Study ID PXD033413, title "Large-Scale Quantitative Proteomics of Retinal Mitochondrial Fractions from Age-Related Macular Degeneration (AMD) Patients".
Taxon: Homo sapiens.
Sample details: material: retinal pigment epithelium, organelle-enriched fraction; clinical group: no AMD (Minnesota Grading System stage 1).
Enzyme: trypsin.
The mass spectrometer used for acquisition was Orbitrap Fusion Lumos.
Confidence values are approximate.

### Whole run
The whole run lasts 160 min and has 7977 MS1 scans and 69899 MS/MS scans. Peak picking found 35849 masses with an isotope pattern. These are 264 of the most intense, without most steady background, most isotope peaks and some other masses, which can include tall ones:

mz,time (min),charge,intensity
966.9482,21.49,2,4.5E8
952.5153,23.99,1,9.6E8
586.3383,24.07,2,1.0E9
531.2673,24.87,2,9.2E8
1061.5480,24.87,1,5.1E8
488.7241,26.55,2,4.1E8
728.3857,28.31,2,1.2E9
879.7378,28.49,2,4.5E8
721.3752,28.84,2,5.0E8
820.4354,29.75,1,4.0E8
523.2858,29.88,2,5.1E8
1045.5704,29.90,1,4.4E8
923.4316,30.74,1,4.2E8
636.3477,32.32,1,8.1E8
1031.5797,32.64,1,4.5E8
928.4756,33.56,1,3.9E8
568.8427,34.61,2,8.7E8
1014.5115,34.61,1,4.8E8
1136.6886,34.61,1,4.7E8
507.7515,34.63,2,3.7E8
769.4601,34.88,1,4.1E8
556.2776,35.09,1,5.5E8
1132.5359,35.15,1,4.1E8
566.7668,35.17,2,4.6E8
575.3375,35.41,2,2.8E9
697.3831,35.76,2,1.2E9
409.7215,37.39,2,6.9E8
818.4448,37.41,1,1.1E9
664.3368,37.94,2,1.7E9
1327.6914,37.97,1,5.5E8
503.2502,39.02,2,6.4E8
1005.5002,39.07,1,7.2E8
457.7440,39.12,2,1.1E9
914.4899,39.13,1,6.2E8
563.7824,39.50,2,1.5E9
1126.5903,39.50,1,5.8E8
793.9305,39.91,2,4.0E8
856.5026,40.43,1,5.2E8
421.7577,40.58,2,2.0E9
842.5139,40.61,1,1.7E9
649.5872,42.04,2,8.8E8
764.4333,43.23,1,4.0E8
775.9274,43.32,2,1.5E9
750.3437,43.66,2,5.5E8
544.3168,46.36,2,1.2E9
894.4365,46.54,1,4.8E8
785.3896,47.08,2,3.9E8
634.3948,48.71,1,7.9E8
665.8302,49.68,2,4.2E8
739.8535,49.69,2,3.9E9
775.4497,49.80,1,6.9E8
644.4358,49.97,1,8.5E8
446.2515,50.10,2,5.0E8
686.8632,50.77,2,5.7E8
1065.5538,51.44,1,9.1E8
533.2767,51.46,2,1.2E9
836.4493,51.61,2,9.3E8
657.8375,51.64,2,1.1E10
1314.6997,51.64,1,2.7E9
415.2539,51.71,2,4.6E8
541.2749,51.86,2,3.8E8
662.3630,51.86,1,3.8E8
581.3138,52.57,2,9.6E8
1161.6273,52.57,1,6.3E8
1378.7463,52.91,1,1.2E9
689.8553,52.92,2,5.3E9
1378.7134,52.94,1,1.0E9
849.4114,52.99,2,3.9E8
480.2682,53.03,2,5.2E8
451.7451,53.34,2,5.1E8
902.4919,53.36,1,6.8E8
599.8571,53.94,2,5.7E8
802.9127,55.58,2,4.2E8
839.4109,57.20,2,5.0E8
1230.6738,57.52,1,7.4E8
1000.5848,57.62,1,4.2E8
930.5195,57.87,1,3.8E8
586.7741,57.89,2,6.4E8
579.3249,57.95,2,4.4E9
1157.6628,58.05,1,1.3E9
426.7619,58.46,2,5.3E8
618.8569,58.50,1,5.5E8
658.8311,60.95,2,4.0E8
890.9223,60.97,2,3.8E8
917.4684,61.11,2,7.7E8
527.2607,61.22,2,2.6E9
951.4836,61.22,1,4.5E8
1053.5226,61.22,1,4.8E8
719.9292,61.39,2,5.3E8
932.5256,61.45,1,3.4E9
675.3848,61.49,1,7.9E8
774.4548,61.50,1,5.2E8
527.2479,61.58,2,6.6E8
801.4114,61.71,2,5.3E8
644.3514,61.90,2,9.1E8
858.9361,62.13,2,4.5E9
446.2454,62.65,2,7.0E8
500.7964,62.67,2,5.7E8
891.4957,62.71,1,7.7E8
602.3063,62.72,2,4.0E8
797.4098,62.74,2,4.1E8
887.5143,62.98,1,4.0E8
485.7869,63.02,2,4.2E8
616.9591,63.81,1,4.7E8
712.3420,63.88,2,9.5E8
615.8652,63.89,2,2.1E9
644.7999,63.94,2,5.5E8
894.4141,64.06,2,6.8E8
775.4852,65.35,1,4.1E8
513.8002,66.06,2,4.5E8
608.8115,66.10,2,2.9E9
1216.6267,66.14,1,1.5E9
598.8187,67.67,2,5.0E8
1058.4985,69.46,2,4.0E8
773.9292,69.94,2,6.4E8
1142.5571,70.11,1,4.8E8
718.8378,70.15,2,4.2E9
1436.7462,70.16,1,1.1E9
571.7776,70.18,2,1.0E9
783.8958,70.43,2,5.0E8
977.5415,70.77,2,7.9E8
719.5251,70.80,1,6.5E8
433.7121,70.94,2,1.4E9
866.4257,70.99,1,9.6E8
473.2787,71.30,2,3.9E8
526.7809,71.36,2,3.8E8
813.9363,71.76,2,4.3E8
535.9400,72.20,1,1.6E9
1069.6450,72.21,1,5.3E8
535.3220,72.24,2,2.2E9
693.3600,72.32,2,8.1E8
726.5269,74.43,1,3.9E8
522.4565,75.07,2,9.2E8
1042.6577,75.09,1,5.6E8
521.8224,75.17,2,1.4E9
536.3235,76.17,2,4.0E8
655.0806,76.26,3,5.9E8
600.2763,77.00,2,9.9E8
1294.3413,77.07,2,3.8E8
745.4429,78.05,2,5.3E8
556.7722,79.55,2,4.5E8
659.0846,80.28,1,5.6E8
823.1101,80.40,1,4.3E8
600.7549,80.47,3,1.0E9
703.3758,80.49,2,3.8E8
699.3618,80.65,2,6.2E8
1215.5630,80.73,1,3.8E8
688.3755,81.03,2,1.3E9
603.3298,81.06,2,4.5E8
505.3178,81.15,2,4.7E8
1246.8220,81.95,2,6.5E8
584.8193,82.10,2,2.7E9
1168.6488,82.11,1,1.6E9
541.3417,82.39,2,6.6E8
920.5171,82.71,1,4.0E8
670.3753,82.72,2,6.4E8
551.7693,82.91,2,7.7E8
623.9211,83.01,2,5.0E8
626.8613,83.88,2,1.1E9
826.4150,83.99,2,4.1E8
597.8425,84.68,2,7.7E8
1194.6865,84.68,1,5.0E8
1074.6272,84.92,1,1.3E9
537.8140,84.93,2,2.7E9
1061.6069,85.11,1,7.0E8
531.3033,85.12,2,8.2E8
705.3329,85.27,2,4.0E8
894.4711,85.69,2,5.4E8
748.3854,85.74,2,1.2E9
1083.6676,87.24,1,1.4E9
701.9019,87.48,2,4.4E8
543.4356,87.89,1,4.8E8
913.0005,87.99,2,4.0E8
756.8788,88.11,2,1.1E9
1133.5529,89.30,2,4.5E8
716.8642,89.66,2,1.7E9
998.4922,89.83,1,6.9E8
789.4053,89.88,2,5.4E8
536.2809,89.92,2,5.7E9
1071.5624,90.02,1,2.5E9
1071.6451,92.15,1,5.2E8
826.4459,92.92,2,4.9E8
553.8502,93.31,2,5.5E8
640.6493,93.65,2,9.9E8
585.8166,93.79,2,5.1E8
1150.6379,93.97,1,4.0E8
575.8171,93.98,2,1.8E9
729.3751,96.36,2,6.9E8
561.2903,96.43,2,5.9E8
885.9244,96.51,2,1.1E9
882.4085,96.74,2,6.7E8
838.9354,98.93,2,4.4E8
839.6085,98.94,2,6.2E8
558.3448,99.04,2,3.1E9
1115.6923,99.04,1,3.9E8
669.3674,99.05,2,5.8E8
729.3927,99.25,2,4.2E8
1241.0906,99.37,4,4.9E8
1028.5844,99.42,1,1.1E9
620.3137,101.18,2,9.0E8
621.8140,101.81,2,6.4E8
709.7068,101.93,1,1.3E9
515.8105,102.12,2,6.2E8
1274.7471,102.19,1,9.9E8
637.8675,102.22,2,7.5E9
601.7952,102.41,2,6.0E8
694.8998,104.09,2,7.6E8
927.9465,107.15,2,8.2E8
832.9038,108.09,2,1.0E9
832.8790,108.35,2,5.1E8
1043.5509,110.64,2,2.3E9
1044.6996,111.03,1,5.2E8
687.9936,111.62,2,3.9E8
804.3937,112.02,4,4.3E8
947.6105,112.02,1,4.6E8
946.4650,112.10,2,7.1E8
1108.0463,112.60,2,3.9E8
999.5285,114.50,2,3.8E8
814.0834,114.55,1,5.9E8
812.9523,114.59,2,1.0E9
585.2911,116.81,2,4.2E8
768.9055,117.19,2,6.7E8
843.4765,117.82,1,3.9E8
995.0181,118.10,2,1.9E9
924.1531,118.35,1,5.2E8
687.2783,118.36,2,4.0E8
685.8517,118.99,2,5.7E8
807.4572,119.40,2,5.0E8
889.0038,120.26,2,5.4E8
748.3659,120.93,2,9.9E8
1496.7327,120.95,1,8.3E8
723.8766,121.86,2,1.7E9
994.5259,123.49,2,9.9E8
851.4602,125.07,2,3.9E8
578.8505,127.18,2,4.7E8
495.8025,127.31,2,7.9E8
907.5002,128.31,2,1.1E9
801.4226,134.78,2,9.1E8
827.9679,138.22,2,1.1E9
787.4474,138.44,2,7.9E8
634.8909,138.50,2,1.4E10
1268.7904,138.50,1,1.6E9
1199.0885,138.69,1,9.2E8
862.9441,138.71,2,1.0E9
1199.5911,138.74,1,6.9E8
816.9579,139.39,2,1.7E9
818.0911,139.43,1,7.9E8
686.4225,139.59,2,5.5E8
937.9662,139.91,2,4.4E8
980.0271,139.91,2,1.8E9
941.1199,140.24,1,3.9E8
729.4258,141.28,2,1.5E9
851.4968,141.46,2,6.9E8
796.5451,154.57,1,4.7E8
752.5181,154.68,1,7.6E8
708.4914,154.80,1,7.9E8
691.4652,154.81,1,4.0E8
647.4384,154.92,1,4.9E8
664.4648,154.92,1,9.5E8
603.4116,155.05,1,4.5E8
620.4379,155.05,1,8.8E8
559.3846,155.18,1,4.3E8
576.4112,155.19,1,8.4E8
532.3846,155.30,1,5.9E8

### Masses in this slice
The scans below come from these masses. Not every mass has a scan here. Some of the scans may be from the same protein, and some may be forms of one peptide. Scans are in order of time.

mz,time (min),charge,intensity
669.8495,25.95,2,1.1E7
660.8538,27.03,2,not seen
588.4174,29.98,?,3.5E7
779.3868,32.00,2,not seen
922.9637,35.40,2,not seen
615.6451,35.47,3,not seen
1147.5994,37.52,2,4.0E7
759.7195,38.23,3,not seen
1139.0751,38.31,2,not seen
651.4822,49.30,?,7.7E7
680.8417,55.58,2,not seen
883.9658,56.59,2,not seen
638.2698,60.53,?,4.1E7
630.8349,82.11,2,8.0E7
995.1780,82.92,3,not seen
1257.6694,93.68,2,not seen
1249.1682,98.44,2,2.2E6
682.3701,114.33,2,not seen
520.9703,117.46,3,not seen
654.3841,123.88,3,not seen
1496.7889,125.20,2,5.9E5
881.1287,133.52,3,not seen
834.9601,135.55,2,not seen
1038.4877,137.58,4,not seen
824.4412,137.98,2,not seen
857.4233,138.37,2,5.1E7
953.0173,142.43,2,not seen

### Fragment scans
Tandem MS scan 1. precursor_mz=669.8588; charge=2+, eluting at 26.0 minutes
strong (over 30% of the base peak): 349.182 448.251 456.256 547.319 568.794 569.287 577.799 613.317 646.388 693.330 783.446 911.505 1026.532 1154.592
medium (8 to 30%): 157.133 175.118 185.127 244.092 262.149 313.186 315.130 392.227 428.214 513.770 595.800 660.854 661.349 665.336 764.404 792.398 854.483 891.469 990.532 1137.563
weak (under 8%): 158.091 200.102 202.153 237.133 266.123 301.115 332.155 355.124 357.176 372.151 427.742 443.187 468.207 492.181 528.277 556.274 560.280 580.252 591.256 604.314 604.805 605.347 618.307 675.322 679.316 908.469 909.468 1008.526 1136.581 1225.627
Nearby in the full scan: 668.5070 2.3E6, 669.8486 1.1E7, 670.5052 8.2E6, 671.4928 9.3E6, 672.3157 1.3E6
Assigned peaks: 157.133 -> a2, 158.091 -> y1-NH3, 175.118 -> y1, 185.127 -> b2, 200.102 -> internal-AQ, 237.133 -> internal-HV, 244.092 -> internal-QD, 262.149 -> y2, 266.123 -> internal-GAH, 301.115 -> internal-QDG, 313.186 -> b3, 315.130 -> internal-AQD, 332.155 -> y3-NH3, 349.182 -> y3, 372.151 -> internal-AQDG, 392.227 -> y7^2, 427.742 -> y8^2, 428.214 -> b4, 448.251 -> y4, 456.256 -> y9^2, 468.207 -> b5-NH3, 513.770 -> y10^2, 528.277 -> a6, 547.319 -> y5, 556.274 -> b6, 568.794 -> y11-H2O^2, 569.287 -> y11-NH3^2, 577.799 -> y11^2, 604.314 -> y12-H2O^2, 604.805 -> y12-NH3^2, 613.317 -> y12^2, 646.388 -> y6, 660.854 -> parent-H2O^2, 661.349 -> parent-NH3^2, 665.336 -> a7, 675.322 -> b7-H2O, 693.330 -> b7, 764.404 -> a8, 783.446 -> y7, 792.398 -> b8, 854.483 -> y8, 891.469 -> b9, 911.505 -> y9, 990.532 -> b10, 1008.526 -> y10-H2O, 1026.532 -> y10, 1136.581 -> y11-H2O, 1137.563 -> y11-NH3, 1154.592 -> y11, 1225.627 -> y12
Peptide: LAQDGAHVVVSSR
How sure: firm
Source protein: Dehydrogenase/reductase SDR family member 4 (DHRS4, Q9BTZ2)

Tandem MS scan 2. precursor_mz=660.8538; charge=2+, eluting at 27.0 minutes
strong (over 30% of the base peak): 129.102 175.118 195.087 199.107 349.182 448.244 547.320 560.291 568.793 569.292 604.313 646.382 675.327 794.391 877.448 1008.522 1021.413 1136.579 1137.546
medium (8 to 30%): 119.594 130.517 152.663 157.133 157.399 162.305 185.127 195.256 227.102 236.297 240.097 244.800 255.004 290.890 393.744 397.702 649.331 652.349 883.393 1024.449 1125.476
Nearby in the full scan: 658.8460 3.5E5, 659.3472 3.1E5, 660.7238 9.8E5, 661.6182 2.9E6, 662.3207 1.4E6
Against scan 1, this peptide measures about 18.01 Da lighter. The peaks in common include that scan's b2, y1, y3, y4, y5 and y6. Shifted by that mass, divided by the ion's charge: that scan's b7 to 675.327, y10 to 1008.522, y11 to 1136.579, y11^2 to 568.793, y12^2 to 604.313.
Assigned peaks: 157.133 -> a2, 175.118 -> y1, 185.127 -> b2, 349.182 -> y3, 448.244 -> y4, 547.320 -> y5, 568.793 -> y11^2, 569.292 -> y11^2 M+1, 604.313 -> y12^2, 646.382 -> y6, 652.349 -> parent-NH3^2, 675.327 -> b7, 1008.522 -> y10, 1136.579 -> y11
Peptide: LAQD[Dehydrated]GAHVVVSSR
How sure: good
Source protein: Dehydrogenase/reductase SDR family member 4 (DHRS4, Q9BTZ2)

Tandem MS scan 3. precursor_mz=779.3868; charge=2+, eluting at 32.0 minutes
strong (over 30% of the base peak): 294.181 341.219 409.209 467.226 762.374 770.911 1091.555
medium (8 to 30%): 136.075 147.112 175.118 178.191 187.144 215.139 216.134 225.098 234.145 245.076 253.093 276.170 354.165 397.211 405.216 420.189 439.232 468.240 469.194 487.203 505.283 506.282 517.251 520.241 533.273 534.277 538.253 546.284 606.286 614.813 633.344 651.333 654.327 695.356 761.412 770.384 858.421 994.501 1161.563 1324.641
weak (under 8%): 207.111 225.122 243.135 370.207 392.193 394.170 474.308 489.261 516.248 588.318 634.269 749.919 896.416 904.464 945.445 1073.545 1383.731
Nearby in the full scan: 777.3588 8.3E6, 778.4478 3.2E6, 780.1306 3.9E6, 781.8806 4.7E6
Assigned peaks: 136.075 -> Imm-Y, 147.112 -> y1, 187.144 -> a2, 215.139 -> b2, 216.134 -> y2-H2O, 234.145 -> y2, 397.211 -> y3, 439.232 -> a4, 467.226 -> b4, 468.240 -> y4, 546.284 -> y9^2, 606.286 -> y10-NH3^2, 614.813 -> y10^2, 654.327 -> y5, 695.356 -> internal-PPKDWA, 770.384 -> parent-H2O^2, 904.464 -> b8, 994.501 -> y8, 1073.545 -> y9-H2O, 1091.555 -> y9, 1161.563 -> b10, 1324.641 -> b11
Peptide: TLDHPPKDWAYSK
How sure: firm
Source protein: NADH-cytochrome b5 reductase 1 (CYB5R1, Q9UHQ9)

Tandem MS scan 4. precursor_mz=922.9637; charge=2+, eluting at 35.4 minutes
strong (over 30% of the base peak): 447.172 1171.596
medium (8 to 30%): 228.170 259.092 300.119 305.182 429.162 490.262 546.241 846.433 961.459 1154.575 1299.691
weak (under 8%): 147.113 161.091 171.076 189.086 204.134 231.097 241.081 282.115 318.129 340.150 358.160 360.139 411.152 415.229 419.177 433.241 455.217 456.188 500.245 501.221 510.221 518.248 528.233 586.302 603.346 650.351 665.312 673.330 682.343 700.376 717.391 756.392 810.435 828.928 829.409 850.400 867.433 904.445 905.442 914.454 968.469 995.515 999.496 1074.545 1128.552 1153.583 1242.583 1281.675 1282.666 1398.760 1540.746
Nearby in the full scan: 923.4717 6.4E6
Assigned peaks: 147.113 -> y1, 161.091 -> a2, 171.076 -> b2-H2O, 189.086 -> b2, 204.134 -> y2, 228.170 -> internal-VK, 231.097 -> internal-TE, 241.081 -> internal-EE-H2O, 259.092 -> internal-EE, 300.119 -> b3-H2O, 305.182 -> y3, 318.129 -> b3, 340.150 -> internal-EEV-H2O, 358.160 -> internal-EEV, 360.139 -> internal-TEE, 415.229 -> y4-H2O, 419.177 -> a4, 429.162 -> b4-H2O, 433.241 -> y4, 447.172 -> b4, 455.217 -> internal-PIDE, 490.262 -> y5, 518.248 -> a5, 528.233 -> b5-H2O, 546.241 -> b5, 586.302 -> y11^2, 603.346 -> y6, 650.351 -> y12^2, 682.343 -> internal-PIDENL, 717.391 -> y7, 828.928 -> y15^2, 829.409 -> y8-NH3, 846.433 -> y8, 914.454 -> parent-NH3^2, 961.459 -> y9, 999.496 -> b9, 1074.545 -> y10, 1128.552 -> b10, 1153.583 -> y11-H2O, 1154.575 -> y11-NH3, 1171.596 -> y11, 1242.583 -> b11, 1281.675 -> y12-H2O, 1282.666 -> y12-NH3, 1299.691 -> y12, 1398.760 -> y13, 1540.746 -> b14
Peptide: STEEVKPIDENLGQTGK
How sure: firm
Source protein: Acyl-CoA-binding domain-containing protein 5 (ACBD5, Q5T8D3)

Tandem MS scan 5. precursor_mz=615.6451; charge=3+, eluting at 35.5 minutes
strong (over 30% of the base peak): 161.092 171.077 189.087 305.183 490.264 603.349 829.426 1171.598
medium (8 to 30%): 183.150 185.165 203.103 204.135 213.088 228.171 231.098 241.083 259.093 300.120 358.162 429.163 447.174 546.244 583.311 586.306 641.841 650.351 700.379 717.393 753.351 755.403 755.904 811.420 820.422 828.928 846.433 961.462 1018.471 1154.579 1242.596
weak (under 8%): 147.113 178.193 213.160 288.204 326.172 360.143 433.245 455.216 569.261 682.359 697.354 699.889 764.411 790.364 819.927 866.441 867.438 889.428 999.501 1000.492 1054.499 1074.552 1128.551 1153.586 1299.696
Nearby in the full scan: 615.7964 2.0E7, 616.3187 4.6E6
The same neutral mass as scan 4, in a different charge state and at about the same time. Shared peaks include that scan's y8, y9, y10, y11, y11^2, y12, y12^2 and y15^2.
Assigned peaks: 147.113 -> y1, 161.092 -> a2, 171.077 -> b2-H2O, 189.087 -> b2, 203.103 -> internal-TE-CO, 204.135 -> y2, 213.088 -> internal-TE-H2O, 228.171 -> internal-VK, 231.098 -> internal-TE, 241.083 -> internal-EE-H2O, 259.093 -> internal-EE, 300.120 -> b3-H2O, 305.183 -> y3, 326.172 -> internal-PID, 358.162 -> internal-EEV, 360.143 -> internal-TEE, 429.163 -> b4-H2O, 433.245 -> y4, 447.174 -> b4, 455.216 -> internal-PIDE, 490.264 -> y5, 546.244 -> b5, 569.261 -> internal-PIDEN, 586.306 -> y11^2, 603.349 -> y6, 641.841 -> y12-NH3^2, 650.351 -> y12^2, 699.889 -> y13^2, 717.393 -> y7, 755.403 -> y14-H2O^2, 755.904 -> y14-NH3^2, 764.411 -> y14^2, 819.927 -> y15-H2O^2, 820.422 -> y15-NH3^2, 828.928 -> y15^2, 829.426 -> y15^2 M+1, 846.433 -> y8, 867.438 -> b8-NH3, 961.462 -> y9, 999.501 -> b9, 1074.552 -> y10, 1128.551 -> b10, 1153.586 -> y11-H2O, 1154.579 -> y11-NH3, 1171.598 -> y11, 1242.596 -> b11, 1299.696 -> y12
Peptide: STEEVKPIDENLGQTGK
How sure: firm
Source protein: Acyl-CoA-binding domain-containing protein 5 (ACBD5, Q5T8D3)

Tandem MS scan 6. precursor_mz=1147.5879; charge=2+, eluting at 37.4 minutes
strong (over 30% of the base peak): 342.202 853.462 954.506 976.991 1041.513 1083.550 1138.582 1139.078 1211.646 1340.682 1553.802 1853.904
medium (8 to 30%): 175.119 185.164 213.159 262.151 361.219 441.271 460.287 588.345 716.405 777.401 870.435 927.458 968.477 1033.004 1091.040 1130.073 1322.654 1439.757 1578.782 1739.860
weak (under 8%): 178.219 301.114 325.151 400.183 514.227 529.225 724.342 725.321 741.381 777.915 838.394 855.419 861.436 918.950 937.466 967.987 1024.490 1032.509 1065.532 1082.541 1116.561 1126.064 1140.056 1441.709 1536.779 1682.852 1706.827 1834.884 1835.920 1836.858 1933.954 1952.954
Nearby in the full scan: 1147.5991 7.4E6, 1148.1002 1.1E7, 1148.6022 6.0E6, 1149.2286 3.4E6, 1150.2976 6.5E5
Assigned peaks: 175.119 -> y1, 185.164 -> a2, 213.159 -> b2, 262.151 -> y2, 301.114 -> internal-NGE, 342.202 -> b3, 361.219 -> y3, 400.183 -> internal-EVNG, 441.271 -> b4, 460.287 -> y4, 588.345 -> y5, 716.405 -> y6, 724.342 -> b7-NH3, 741.381 -> b7, 777.401 -> y13^2, 838.394 -> b8-NH3, 853.462 -> y7, 855.419 -> b8, 861.436 -> y15-H2O^2, 870.435 -> y15^2, 918.950 -> y16-NH3^2, 927.458 -> y16^2, 937.466 -> b9-NH3, 967.987 -> y17-H2O^2, 968.477 -> y17-NH3^2, 976.991 -> y17^2, 1032.509 -> y18-H2O^2, 1033.004 -> y18-NH3^2, 1041.513 -> y18^2, 1082.541 -> y19-NH3^2, 1091.040 -> y19^2, 1138.582 -> parent-H2O^2, 1139.078 -> parent-NH3^2, 1322.654 -> b12-H2O, 1439.757 -> y12, 1441.709 -> b13, 1536.779 -> y13-NH3, 1553.802 -> y13, 1578.782 -> b14, 1682.852 -> y14, 1706.827 -> b15, 1739.860 -> y15, 1834.884 -> b16, 1853.904 -> y16, 1933.954 -> b17
Peptide: LVEVNGENVEKETHQQVVSR
How sure: firm
Source protein: Na(+)/H(+) exchange regulatory cofactor NHE-RF1 (NHERF1, O14745)

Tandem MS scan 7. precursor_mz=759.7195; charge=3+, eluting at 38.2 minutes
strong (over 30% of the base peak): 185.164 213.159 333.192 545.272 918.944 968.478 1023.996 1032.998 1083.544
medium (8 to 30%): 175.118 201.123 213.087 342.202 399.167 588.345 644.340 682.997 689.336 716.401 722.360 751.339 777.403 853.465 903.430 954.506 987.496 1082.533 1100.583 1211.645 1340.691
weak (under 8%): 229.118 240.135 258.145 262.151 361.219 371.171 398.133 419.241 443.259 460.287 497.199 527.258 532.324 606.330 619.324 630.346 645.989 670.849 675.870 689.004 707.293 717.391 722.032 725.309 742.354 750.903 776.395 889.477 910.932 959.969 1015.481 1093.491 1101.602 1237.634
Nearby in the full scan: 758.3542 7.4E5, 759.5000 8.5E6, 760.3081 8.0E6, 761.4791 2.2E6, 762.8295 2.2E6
Relative to scan 6, the neutral mass is about 17.02 Da lighter. The peaks in common include scan 6's y1, y2, y3, y4, y5, y6, y7 and y13^2. Moved by the same mass, divided by the ion's charge: scan 6's y16^2 to 918.944, y17^2 to 968.478, y18^2 to 1032.998, y19^2 to 1082.533.
Assigned peaks: 175.118 -> y1, 185.164 -> a2, 201.123 -> internal-VE-CO, 213.159 -> b2, 229.118 -> internal-VE, 240.135 -> internal-EK-H2O, 258.145 -> internal-EK, 262.151 -> y2, 342.202 -> b3, 361.219 -> y3, 398.133 -> internal-N[Ammonia-loss]GEN, 443.259 -> y4-NH3, 460.287 -> y4, 588.345 -> y5, 606.330 -> y10^2, 645.989 -> y17^3, 670.849 -> y11^2, 689.004 -> y18^3, 689.336 -> y18^3 M+1, 716.401 -> y6, 777.403 -> y13^2, 853.465 -> y7, 918.944 -> y16^2, 954.506 -> y8, 959.969 -> y17-NH3^2, 968.478 -> y17^2, 1023.996 -> y18-H2O^2, 1032.998 -> y18^2, 1082.533 -> y19^2, 1083.544 -> y9, 1211.645 -> y10, 1340.691 -> y11
Peptide: LVEVN[Ammonia-loss]GENVEKETHQQVVSR
How sure: fair
Source protein: Na(+)/H(+) exchange regulatory cofactor NHE-RF1 (NHERF1, O14745), if the peptide is right

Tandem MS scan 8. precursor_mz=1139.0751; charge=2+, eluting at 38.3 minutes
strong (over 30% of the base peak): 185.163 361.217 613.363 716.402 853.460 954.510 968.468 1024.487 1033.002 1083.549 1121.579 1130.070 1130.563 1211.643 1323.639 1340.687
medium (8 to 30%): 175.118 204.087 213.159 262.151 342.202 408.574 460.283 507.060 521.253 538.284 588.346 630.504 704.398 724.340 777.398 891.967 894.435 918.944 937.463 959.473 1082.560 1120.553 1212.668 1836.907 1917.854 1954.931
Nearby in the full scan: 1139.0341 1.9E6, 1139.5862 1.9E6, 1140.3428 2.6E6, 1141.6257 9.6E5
Against scan 6, this peptide measures about 17.03 Da lighter. The peaks in common include scan 6's y1, y2, y3, y4, y5, y6, y7 and y13^2. Moved by the same mass, divided by the ion's charge: scan 6's b7 to 724.340, y16^2 to 918.944, y17^2 to 968.468, y18^2 to 1033.002.
Assigned peaks: 175.118 -> y1, 185.163 -> a2, 213.159 -> b2, 262.151 -> y2, 342.202 -> b3, 361.217 -> y3, 460.283 -> y4, 521.253 -> b5-NH3, 538.284 -> b5, 588.346 -> y5, 716.402 -> y6, 724.340 -> b7, 777.398 -> y13^2, 853.460 -> y7, 918.944 -> y16^2, 937.463 -> b9, 954.510 -> y8, 959.473 -> y17-H2O^2, 968.468 -> y17^2, 1024.487 -> y18-NH3^2, 1033.002 -> y18^2, 1083.549 -> y9, 1130.070 -> parent-H2O^2, 1130.563 -> parent-NH3^2, 1211.643 -> y10, 1323.639 -> b12, 1340.687 -> y11
Peptide: LVEVN[Ammonia-loss]GENVEKETHQQVVSR
How sure: fair
Source protein: Na(+)/H(+) exchange regulatory cofactor NHE-RF1 (NHERF1, O14745), if the peptide is right

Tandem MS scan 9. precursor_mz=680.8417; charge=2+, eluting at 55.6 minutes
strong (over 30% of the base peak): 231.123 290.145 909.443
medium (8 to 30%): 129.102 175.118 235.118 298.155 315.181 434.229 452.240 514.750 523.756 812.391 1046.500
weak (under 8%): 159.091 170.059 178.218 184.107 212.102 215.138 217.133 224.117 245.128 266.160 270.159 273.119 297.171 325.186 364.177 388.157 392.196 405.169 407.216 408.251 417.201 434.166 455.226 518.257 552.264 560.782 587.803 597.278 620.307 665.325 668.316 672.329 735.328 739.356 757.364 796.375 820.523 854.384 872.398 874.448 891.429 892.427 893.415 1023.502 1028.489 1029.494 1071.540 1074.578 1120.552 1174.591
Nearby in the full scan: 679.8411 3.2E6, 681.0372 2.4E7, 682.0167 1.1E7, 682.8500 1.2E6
Assigned peaks: 159.091 -> Imm-W, 175.118 -> y1, 217.133 -> internal-PF-CO, 235.118 -> internal-HP, 245.128 -> internal-PF, 266.160 -> internal-KH, 273.119 -> y2-NH3, 290.145 -> y2, 297.171 -> b2-H2O, 298.155 -> b2-NH3, 315.181 -> b2, 392.196 -> internal-PFF, 405.169 -> y3, 434.229 -> b3-H2O, 452.240 -> b3, 455.226 -> y7^2, 514.750 -> y8-H2O^2, 518.257 -> y4, 523.756 -> y8^2, 587.803 -> y9^2, 620.307 -> internal-PFFLD, 665.325 -> y5, 672.329 -> parent-NH3^2, 735.328 -> internal-PFFLDD, 812.391 -> y6, 891.429 -> y7-H2O, 892.427 -> y7-NH3, 909.443 -> y7, 1028.489 -> y8-H2O, 1029.494 -> y8-H2O M+1, 1046.500 -> y8, 1071.540 -> b8, 1174.591 -> y9
Peptide: WKHPFFLDDR
How sure: firm
Source protein: Acid ceramidase (ASAH1, Q13510)

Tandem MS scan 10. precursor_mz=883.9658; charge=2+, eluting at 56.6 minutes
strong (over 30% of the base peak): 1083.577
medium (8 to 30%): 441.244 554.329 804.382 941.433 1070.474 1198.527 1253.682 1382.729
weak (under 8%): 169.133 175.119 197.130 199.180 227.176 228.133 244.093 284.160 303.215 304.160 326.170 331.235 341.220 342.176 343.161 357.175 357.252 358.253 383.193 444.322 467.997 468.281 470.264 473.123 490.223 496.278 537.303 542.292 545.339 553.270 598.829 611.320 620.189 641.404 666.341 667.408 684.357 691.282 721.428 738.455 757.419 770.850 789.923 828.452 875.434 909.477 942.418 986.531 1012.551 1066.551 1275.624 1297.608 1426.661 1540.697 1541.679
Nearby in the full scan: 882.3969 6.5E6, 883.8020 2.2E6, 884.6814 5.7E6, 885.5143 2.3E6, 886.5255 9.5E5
Assigned peaks: 169.133 -> internal-PV-CO, 175.119 -> y1, 197.130 -> internal-PV, 284.160 -> internal-SPV, 303.215 -> y2, 326.170 -> internal-PVE, 383.193 -> internal-PVEG, 496.278 -> internal-PVEGL, 542.292 -> y10^2, 545.339 -> y4, 598.829 -> y11^2, 666.341 -> b7-H2O, 684.357 -> b7, 757.419 -> y6, 789.923 -> y15^2, 828.452 -> y7, 986.531 -> y9, 1066.551 -> y10-NH3, 1083.577 -> y10, 1253.682 -> y12, 1382.729 -> y13
Peptide: TSPVEGLPGTAPDLEKR
How sure: firm
Source protein: Plasma membrane calcium-transporting ATPase 2 (ATP2B2, Q01814)

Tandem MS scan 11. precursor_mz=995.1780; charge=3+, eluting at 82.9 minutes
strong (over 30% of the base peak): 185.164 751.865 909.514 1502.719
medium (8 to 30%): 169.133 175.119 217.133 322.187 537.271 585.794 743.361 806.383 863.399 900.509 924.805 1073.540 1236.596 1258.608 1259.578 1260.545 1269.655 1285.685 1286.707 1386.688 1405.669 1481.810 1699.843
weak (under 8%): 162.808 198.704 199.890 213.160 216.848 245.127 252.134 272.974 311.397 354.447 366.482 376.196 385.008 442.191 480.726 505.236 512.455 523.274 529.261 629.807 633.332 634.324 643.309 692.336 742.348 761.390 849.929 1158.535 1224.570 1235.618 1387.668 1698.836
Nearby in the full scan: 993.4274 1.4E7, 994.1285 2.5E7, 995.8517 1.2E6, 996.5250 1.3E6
Assigned peaks: 175.119 -> y1, 185.164 -> a2, 213.160 -> b2, 245.127 -> y2-NH3, 376.196 -> y3, 442.191 -> internal-PSQE, 505.236 -> y4, 629.807 -> y11^2, 633.332 -> y5, 692.336 -> internal-PSQEHL, 751.865 -> y13^2, 761.390 -> y6, 849.929 -> y15^2, 1258.608 -> y11, 1285.685 -> b12, 1387.668 -> y12-H2O, 1405.669 -> y12, 1481.810 -> b14, 1502.719 -> y13, 1698.836 -> y15, 1699.843 -> y15 M+1
Peptide: VIPSQEHLNGPLPVPFTN[Ammonia-loss]GEIQKENSR
How sure: speculative
Source protein: Na(+)/H(+) exchange regulatory cofactor NHE-RF1 (NHERF1, O14745), if the peptide is right

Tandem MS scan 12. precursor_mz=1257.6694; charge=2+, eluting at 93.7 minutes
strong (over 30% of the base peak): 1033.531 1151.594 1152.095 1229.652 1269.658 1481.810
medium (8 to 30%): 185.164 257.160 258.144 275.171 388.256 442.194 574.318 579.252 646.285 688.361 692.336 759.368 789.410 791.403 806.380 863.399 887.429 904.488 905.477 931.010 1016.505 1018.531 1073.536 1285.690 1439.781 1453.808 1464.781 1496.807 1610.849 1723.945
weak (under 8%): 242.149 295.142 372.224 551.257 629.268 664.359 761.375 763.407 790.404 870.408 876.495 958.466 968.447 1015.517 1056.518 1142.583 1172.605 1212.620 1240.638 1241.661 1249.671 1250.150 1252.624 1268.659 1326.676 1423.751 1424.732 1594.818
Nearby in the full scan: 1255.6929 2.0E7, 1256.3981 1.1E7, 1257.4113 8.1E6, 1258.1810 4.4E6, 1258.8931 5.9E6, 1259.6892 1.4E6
Assigned peaks: 185.164 -> a2, 242.149 -> internal-IQ, 257.160 -> y2-H2O, 258.144 -> y2-NH3, 275.171 -> y2, 388.256 -> y3, 442.194 -> internal-PSQE, 574.318 -> y5, 579.252 -> internal-PSQEH, 646.285 -> internal-PFTNGE, 688.361 -> y6, 692.336 -> internal-PSQEHL, 763.407 -> a7, 789.410 -> y7, 791.403 -> b7, 876.495 -> a8, 904.488 -> b8, 905.477 -> b17-NH3^2, 931.010 -> y17^2, 1015.517 -> y9-H2O, 1016.505 -> y9-NH3, 1018.531 -> b9, 1033.531 -> y9, 1142.583 -> y21-H2O^2, 1151.594 -> y21^2, 1152.095 -> y21^2 M+1, 1172.605 -> b11, 1212.620 -> y11-NH3, 1229.652 -> y11, 1268.659 -> b12-NH3, 1285.690 -> b12, 1439.781 -> y13, 1453.808 -> a14, 1464.781 -> b14-NH3, 1481.810 -> b14, 1496.807 -> y14, 1610.849 -> y15, 1723.945 -> y16
Peptide: VIPSQEHLNGPLPVPFTNGEIQK
How sure: firm
Source protein: Na(+)/H(+) exchange regulatory cofactor NHE-RF1 (NHERF1, O14745)

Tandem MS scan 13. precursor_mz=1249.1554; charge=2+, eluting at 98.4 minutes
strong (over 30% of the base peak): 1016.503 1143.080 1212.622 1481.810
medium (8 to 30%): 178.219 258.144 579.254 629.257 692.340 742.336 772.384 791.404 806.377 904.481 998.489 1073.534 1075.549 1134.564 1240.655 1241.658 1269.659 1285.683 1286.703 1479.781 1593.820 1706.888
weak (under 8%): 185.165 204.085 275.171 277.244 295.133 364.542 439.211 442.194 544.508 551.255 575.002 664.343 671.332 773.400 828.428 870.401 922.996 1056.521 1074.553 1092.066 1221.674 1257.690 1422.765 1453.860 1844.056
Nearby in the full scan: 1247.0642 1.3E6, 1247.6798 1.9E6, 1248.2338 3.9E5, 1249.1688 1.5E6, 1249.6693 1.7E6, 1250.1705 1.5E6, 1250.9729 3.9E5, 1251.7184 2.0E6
Assigned peaks: 185.165 -> a2, 258.144 -> y2-NH3, 275.171 -> y2, 442.194 -> internal-PSQE, 579.254 -> internal-PSQEH, 629.257 -> internal-PFTN[Ammonia-loss]GE, 671.332 -> y6, 772.384 -> y7, 773.400 -> b7-H2O, 791.404 -> b7, 904.481 -> b8, 998.489 -> y9-H2O, 1016.503 -> y9, 1075.549 -> b10, 1134.564 -> y21-NH3^2, 1143.080 -> y21^2, 1212.622 -> y11, 1240.655 -> parent-NH3^2, 1257.690 -> a12, 1285.683 -> b12, 1422.765 -> y13, 1479.781 -> y14, 1481.810 -> b14, 1593.820 -> y15
Peptide: VIPSQEHLNGPLPVPFTN[Ammonia-loss]GEIQK
How sure: speculative
Source protein: Na(+)/H(+) exchange regulatory cofactor NHE-RF1 (NHERF1, O14745), if the peptide is right

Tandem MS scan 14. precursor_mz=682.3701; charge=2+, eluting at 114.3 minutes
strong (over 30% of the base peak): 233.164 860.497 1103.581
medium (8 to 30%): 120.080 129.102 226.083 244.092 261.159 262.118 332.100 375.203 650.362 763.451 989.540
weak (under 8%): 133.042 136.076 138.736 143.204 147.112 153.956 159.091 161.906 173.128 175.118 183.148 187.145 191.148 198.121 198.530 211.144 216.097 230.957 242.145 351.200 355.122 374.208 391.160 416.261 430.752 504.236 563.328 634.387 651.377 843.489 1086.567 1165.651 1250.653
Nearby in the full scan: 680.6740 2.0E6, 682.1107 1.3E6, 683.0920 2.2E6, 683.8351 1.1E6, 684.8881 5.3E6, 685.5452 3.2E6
Assigned peaks: 120.080 -> Imm-F, 175.118 -> y1, 183.148 -> internal-PL-CO, 211.144 -> internal-PL, 216.097 -> internal-NE-CO, 226.083 -> internal-NE-H2O, 233.164 -> a2, 244.092 -> internal-NE, 261.159 -> b2, 262.118 -> internal-FN, 375.203 -> b3, 391.160 -> internal-FNE, 416.261 -> y3, 430.752 -> y7^2, 563.328 -> y4, 650.362 -> y5, 763.451 -> y6, 860.497 -> y7, 989.540 -> y8, 1103.581 -> y9, 1250.653 -> y10
Peptide: IFNEPLSFLQR
How sure: firm
Source protein: Oxysterol-binding protein-related protein 1 (OSBPL1A, Q9BXW6)

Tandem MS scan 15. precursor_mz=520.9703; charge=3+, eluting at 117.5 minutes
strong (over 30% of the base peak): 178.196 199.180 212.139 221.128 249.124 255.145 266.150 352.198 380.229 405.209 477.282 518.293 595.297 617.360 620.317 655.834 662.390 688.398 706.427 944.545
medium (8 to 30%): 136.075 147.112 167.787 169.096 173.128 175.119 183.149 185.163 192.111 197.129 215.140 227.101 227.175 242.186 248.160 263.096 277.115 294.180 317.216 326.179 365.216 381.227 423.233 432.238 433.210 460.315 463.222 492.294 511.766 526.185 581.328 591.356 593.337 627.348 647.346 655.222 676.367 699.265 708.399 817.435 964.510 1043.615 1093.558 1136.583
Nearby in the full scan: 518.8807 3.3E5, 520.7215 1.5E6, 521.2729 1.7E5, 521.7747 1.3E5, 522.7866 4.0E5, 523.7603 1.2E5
Assigned peaks: 175.119 -> y1, 199.180 -> a2, 227.175 -> b2, 405.209 -> y3, 518.293 -> y4, 617.360 -> y5, 688.398 -> y6, 817.435 -> y7, 944.545 -> b8, 964.510 -> y8, 1043.615 -> b9, 1093.558 -> y9
Peptide: LLLKEFEAVLTER
How sure: firm
Source protein: Coiled-coil domain-containing protein 127 (CCDC127, Q96BQ5)

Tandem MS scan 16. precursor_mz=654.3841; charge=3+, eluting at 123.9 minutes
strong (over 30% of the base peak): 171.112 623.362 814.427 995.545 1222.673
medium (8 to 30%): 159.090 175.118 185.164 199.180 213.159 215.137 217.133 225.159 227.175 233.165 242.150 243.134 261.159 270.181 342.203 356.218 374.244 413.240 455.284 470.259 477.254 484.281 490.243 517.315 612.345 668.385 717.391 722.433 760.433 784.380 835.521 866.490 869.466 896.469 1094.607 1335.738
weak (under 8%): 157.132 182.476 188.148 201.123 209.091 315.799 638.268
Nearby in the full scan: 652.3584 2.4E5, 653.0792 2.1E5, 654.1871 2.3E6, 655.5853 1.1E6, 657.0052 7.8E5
Assigned peaks: 171.112 -> b2, 242.150 -> internal-LGA, 270.181 -> b3, 342.203 -> internal-VLE, 356.218 -> internal-LEI, 413.240 -> internal-AVLE, 455.284 -> internal-VLEI, 477.254 -> internal-PGGHK, 623.362 -> y6, 668.385 -> y13^2, 722.433 -> y7, 835.521 -> y8, 995.545 -> y9, 1094.607 -> y10, 1222.673 -> y12, 1335.738 -> y13
Peptide: VAVLEILGAVC[Carbamidomethyl]LVPGGHKK at M+1
How sure: firm
Source protein: Disheveled-associated activator of morphogenesis 1 (DAAM1, Q9Y4D1) (or a close relative)

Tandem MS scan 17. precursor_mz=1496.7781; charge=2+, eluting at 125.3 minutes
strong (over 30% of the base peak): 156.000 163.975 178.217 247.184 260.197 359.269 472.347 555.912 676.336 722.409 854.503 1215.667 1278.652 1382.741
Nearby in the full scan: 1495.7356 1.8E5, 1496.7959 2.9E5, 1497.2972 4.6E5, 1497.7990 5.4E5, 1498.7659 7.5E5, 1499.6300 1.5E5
Assigned peaks: 260.197 -> y2, 359.269 -> y3, 472.347 -> y4, 854.503 -> b8, 1215.667 -> b11, 1278.652 -> y11
Peptide: IDGSLVIRPYTPVTSDEDQGYVDLVIK
How sure: good
Source protein: NADH-cytochrome b5 reductase 1 (CYB5R1, Q9UHQ9)

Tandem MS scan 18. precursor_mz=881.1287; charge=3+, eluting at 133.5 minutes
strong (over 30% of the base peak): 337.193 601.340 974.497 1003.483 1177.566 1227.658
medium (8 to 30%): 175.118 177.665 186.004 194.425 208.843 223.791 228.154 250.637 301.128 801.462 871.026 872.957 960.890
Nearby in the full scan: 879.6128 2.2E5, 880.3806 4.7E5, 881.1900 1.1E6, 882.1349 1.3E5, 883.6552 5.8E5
Assigned peaks: 175.118 -> y1, 601.340 -> y5, 974.497 -> y8, 1003.483 -> b9, 1227.658 -> y11
Peptide: YIDQQIQGGLIGGAPGVEMLGQLQR
How sure: tentative
Source protein: Cullin-9 (CUL9, Q8IWT3), if the peptide is right

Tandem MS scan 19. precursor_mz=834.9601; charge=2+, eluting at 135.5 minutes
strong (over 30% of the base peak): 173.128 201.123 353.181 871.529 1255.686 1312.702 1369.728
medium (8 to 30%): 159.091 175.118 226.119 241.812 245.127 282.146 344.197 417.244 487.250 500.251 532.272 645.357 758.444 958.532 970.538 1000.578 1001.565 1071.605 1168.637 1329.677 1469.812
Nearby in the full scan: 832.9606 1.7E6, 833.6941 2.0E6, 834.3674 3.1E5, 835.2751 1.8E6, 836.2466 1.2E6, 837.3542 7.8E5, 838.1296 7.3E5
Assigned peaks: 173.128 -> a2, 175.118 -> y1, 201.123 -> b2, 417.244 -> y3, 532.272 -> y4, 645.357 -> y5, 758.444 -> y6, 871.529 -> y7, 1000.578 -> y8, 1071.605 -> y9, 1255.686 -> y11, 1312.702 -> y12, 1369.728 -> y13
Peptide: SLVGGPSAELLLDLER
How sure: firm
Source protein: Cullin-9 (CUL9, Q8IWT3)

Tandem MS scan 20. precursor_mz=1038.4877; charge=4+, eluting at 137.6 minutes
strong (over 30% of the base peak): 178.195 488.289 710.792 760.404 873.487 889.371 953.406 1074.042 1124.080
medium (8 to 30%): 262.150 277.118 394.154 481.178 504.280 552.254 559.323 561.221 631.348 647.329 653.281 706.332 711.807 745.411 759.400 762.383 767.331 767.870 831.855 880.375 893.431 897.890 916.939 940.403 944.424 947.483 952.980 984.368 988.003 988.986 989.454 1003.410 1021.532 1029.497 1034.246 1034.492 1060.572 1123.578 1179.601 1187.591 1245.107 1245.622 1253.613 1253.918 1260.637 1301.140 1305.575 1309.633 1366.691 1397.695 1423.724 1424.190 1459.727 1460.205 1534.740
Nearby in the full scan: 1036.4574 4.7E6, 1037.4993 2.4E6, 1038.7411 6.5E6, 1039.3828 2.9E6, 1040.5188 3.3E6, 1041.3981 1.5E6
Assigned peaks: 262.150 -> y2, 394.154 -> b3, 481.178 -> b4, 504.280 -> y4, 561.221 -> b10^2, 653.281 -> b12^2, 706.332 -> y6, 710.792 -> b13^2, 767.331 -> b14^2, 767.870 -> y13^2, 831.855 -> b15^2, 880.375 -> b16-H2O^2, 889.371 -> b16^2, 947.483 -> y8, 953.406 -> b17^2, 984.368 -> b9, 988.003 -> y18^2, 1034.246 -> parent-NH3^4, 1034.492 -> parent-NH3^4 M+1, 1060.572 -> y9, 1074.042 -> y20^2, 1123.578 -> y21^2, 1124.080 -> y21^2 M+1, 1187.591 -> y22^2, 1245.107 -> y23^2, 1260.637 -> y11, 1301.140 -> y24-NH3^2, 1305.575 -> b12, 1309.633 -> y24^2, 1397.695 -> y12, 1423.724 -> y26^2, 1534.740 -> y13
Peptide: C[Pyro-carbamidomethyl]IHSGTDETHLADLEDQVATAAAQVHHAELQISDIESR
How sure: fair
Source protein: Rab effector MyRIP (MYRIP, Q8NFW9), if the peptide is right

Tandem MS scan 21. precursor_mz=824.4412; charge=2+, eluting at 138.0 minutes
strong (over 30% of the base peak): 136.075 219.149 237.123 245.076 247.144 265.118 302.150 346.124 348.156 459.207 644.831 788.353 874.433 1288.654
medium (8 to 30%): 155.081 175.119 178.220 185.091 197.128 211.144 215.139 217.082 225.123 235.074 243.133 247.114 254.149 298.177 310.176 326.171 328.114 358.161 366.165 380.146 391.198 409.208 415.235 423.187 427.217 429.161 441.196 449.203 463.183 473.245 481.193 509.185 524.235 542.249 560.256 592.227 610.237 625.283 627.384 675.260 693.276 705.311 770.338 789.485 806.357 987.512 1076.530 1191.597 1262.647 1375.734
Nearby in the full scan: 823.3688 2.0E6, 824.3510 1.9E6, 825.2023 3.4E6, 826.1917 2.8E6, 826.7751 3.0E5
Assigned peaks: 136.075 -> Imm-Y, 219.149 -> a2, 247.144 -> b2, 302.150 -> internal-PGF, 310.176 -> y2, 391.198 -> internal-NLY, 415.235 -> internal-FLPG, 644.831 -> y11^2, 874.433 -> y7, 987.512 -> y8, 1191.597 -> y10, 1288.654 -> y11
Peptide: VFLPGFLSSNLYYK
How sure: firm
Source protein: A-kinase anchor protein 10, mitochondrial (AKAP10, O43572)

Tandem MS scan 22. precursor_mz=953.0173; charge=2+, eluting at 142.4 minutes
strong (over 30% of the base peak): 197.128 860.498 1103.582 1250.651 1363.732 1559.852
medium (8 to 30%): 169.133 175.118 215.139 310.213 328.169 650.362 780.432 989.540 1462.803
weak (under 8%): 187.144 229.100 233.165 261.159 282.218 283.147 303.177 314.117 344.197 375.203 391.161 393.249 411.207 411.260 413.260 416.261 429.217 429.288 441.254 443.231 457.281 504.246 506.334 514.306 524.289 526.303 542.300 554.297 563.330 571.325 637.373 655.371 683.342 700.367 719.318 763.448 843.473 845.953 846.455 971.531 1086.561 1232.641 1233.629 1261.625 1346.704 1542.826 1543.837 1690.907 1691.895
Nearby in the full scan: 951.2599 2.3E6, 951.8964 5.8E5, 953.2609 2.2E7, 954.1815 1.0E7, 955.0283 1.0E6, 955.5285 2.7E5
Relative to scan 14, this peptide measures about 541.29 Da heavier. The peaks in common include that scan's y3, y4, y5, y6, y7, y8, y9 and y10.
Assigned peaks: 175.118 -> y1, 187.144 -> a2, 197.128 -> b2-H2O, 215.139 -> b2, 229.100 -> internal-MP, 233.165 -> internal-IF-CO, 261.159 -> internal-IF, 303.177 -> y2, 310.213 -> internal-PVI, 328.169 -> b3-H2O, 375.203 -> internal-IFN, 391.161 -> internal-FNE, 416.261 -> y3, 429.217 -> internal-TMPV, 441.254 -> internal-MPVI, 443.231 -> b4, 457.281 -> internal-PVIF, 504.246 -> internal-IFNE, 514.306 -> a5, 524.289 -> b5-H2O, 542.300 -> b5, 563.330 -> y4, 571.325 -> internal-PVIFN, 637.373 -> b6-H2O, 650.362 -> y5, 700.367 -> internal-PVIFNE, 763.448 -> y6, 780.432 -> y13^2, 843.473 -> y7-NH3, 845.953 -> y14^2, 846.455 -> y14^2 M+1, 860.498 -> y7, 971.531 -> y8-H2O, 989.540 -> y8, 1086.561 -> y9-NH3, 1103.582 -> y9, 1232.641 -> y10-H2O, 1233.629 -> y10-NH3, 1250.651 -> y10, 1346.704 -> y11-NH3, 1363.732 -> y11, 1462.803 -> y12, 1542.826 -> y13-NH3, 1543.837 -> y13-NH3 M+1, 1559.852 -> y13, 1690.907 -> y14
Peptide: ITMPVIFNEPLSFLQR
How sure: firm
Source protein: Oxysterol-binding protein-related protein 1 (OSBPL1A, Q9BXW6)

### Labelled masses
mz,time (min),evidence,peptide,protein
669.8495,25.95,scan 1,LAQDGAHVVVSSR,DHRS4
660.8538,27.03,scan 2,LAQD[Dehydrated]GAHVVVSSR,DHRS4
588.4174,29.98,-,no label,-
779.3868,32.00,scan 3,TLDHPPKDWAYSK,CYB5R1
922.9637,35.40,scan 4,STEEVKPIDENLGQTGK,ACBD5
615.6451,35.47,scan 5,STEEVKPIDENLGQTGK,ACBD5
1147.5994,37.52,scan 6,LVEVNGENVEKETHQQVVSR,NHERF1
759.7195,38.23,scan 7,LVEVN[Ammonia-loss]GENVEKETHQQVVSR (uncertain),"NHERF1, if the peptide is right"
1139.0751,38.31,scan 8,LVEVN[Ammonia-loss]GENVEKETHQQVVSR (uncertain),"NHERF1, if the peptide is right"
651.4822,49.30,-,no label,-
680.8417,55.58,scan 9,WKHPFFLDDR,ASAH1
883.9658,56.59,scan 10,TSPVEGLPGTAPDLEKR,ATP2B2
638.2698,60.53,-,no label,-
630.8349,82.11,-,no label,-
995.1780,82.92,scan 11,VIPSQEHLNGPLPVPFTN[Ammonia-loss]GEIQKENSR (only a guess),"NHERF1, if the peptide is right"
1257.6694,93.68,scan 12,VIPSQEHLNGPLPVPFTNGEIQK,NHERF1
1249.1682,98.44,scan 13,VIPSQEHLNGPLPVPFTN[Ammonia-loss]GEIQK (only a guess),"NHERF1, if the peptide is right"
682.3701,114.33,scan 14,IFNEPLSFLQR,OSBPL1A
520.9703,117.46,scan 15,LLLKEFEAVLTER,CCDC127
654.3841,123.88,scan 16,VAVLEILGAVC[Carbamidomethyl]LVPGGHKK at M+1,DAAM1 (or a close relative)
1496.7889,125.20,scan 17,IDGSLVIRPYTPVTSDEDQGYVDLVIK,CYB5R1
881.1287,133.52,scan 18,YIDQQIQGGLIGGAPGVEMLGQLQR (uncertain),"CUL9, if the peptide is right"
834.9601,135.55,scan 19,SLVGGPSAELLLDLER,CUL9
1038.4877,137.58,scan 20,C[Pyro-carbamidomethyl]IHSGTDETHLADLEDQVATAAAQVHHAELQISDIESR (uncertain),"MYRIP, if the peptide is right"
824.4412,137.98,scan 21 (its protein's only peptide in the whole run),VFLPGFLSSNLYYK,AKAP10 (rests on one peptide)
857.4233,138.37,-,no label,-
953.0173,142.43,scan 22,ITMPVIFNEPLSFLQR,OSBPL1A

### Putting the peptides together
- Scans 3 and 17: 2 peptides of NADH-cytochrome b5 reductase 1 (CYB5R1, Q9UHQ9). These scans cover residues 89-115 and 242-254 of its 305 residues.
- Scans 6 and 12: 2 peptides of Na(+)/H(+) exchange regulatory cofactor NHE-RF1 (NHERF1, O14745). These scans cover residues 59-78 and 244-266 of its 358 residues. Scans 7, 8, 11 and 13 may belong here too.
- Scans 14 and 22: 2 peptides of Oxysterol-binding protein-related protein 1 (OSBPL1A, Q9BXW6). These scans cover residues 564-579 of its 950 residues.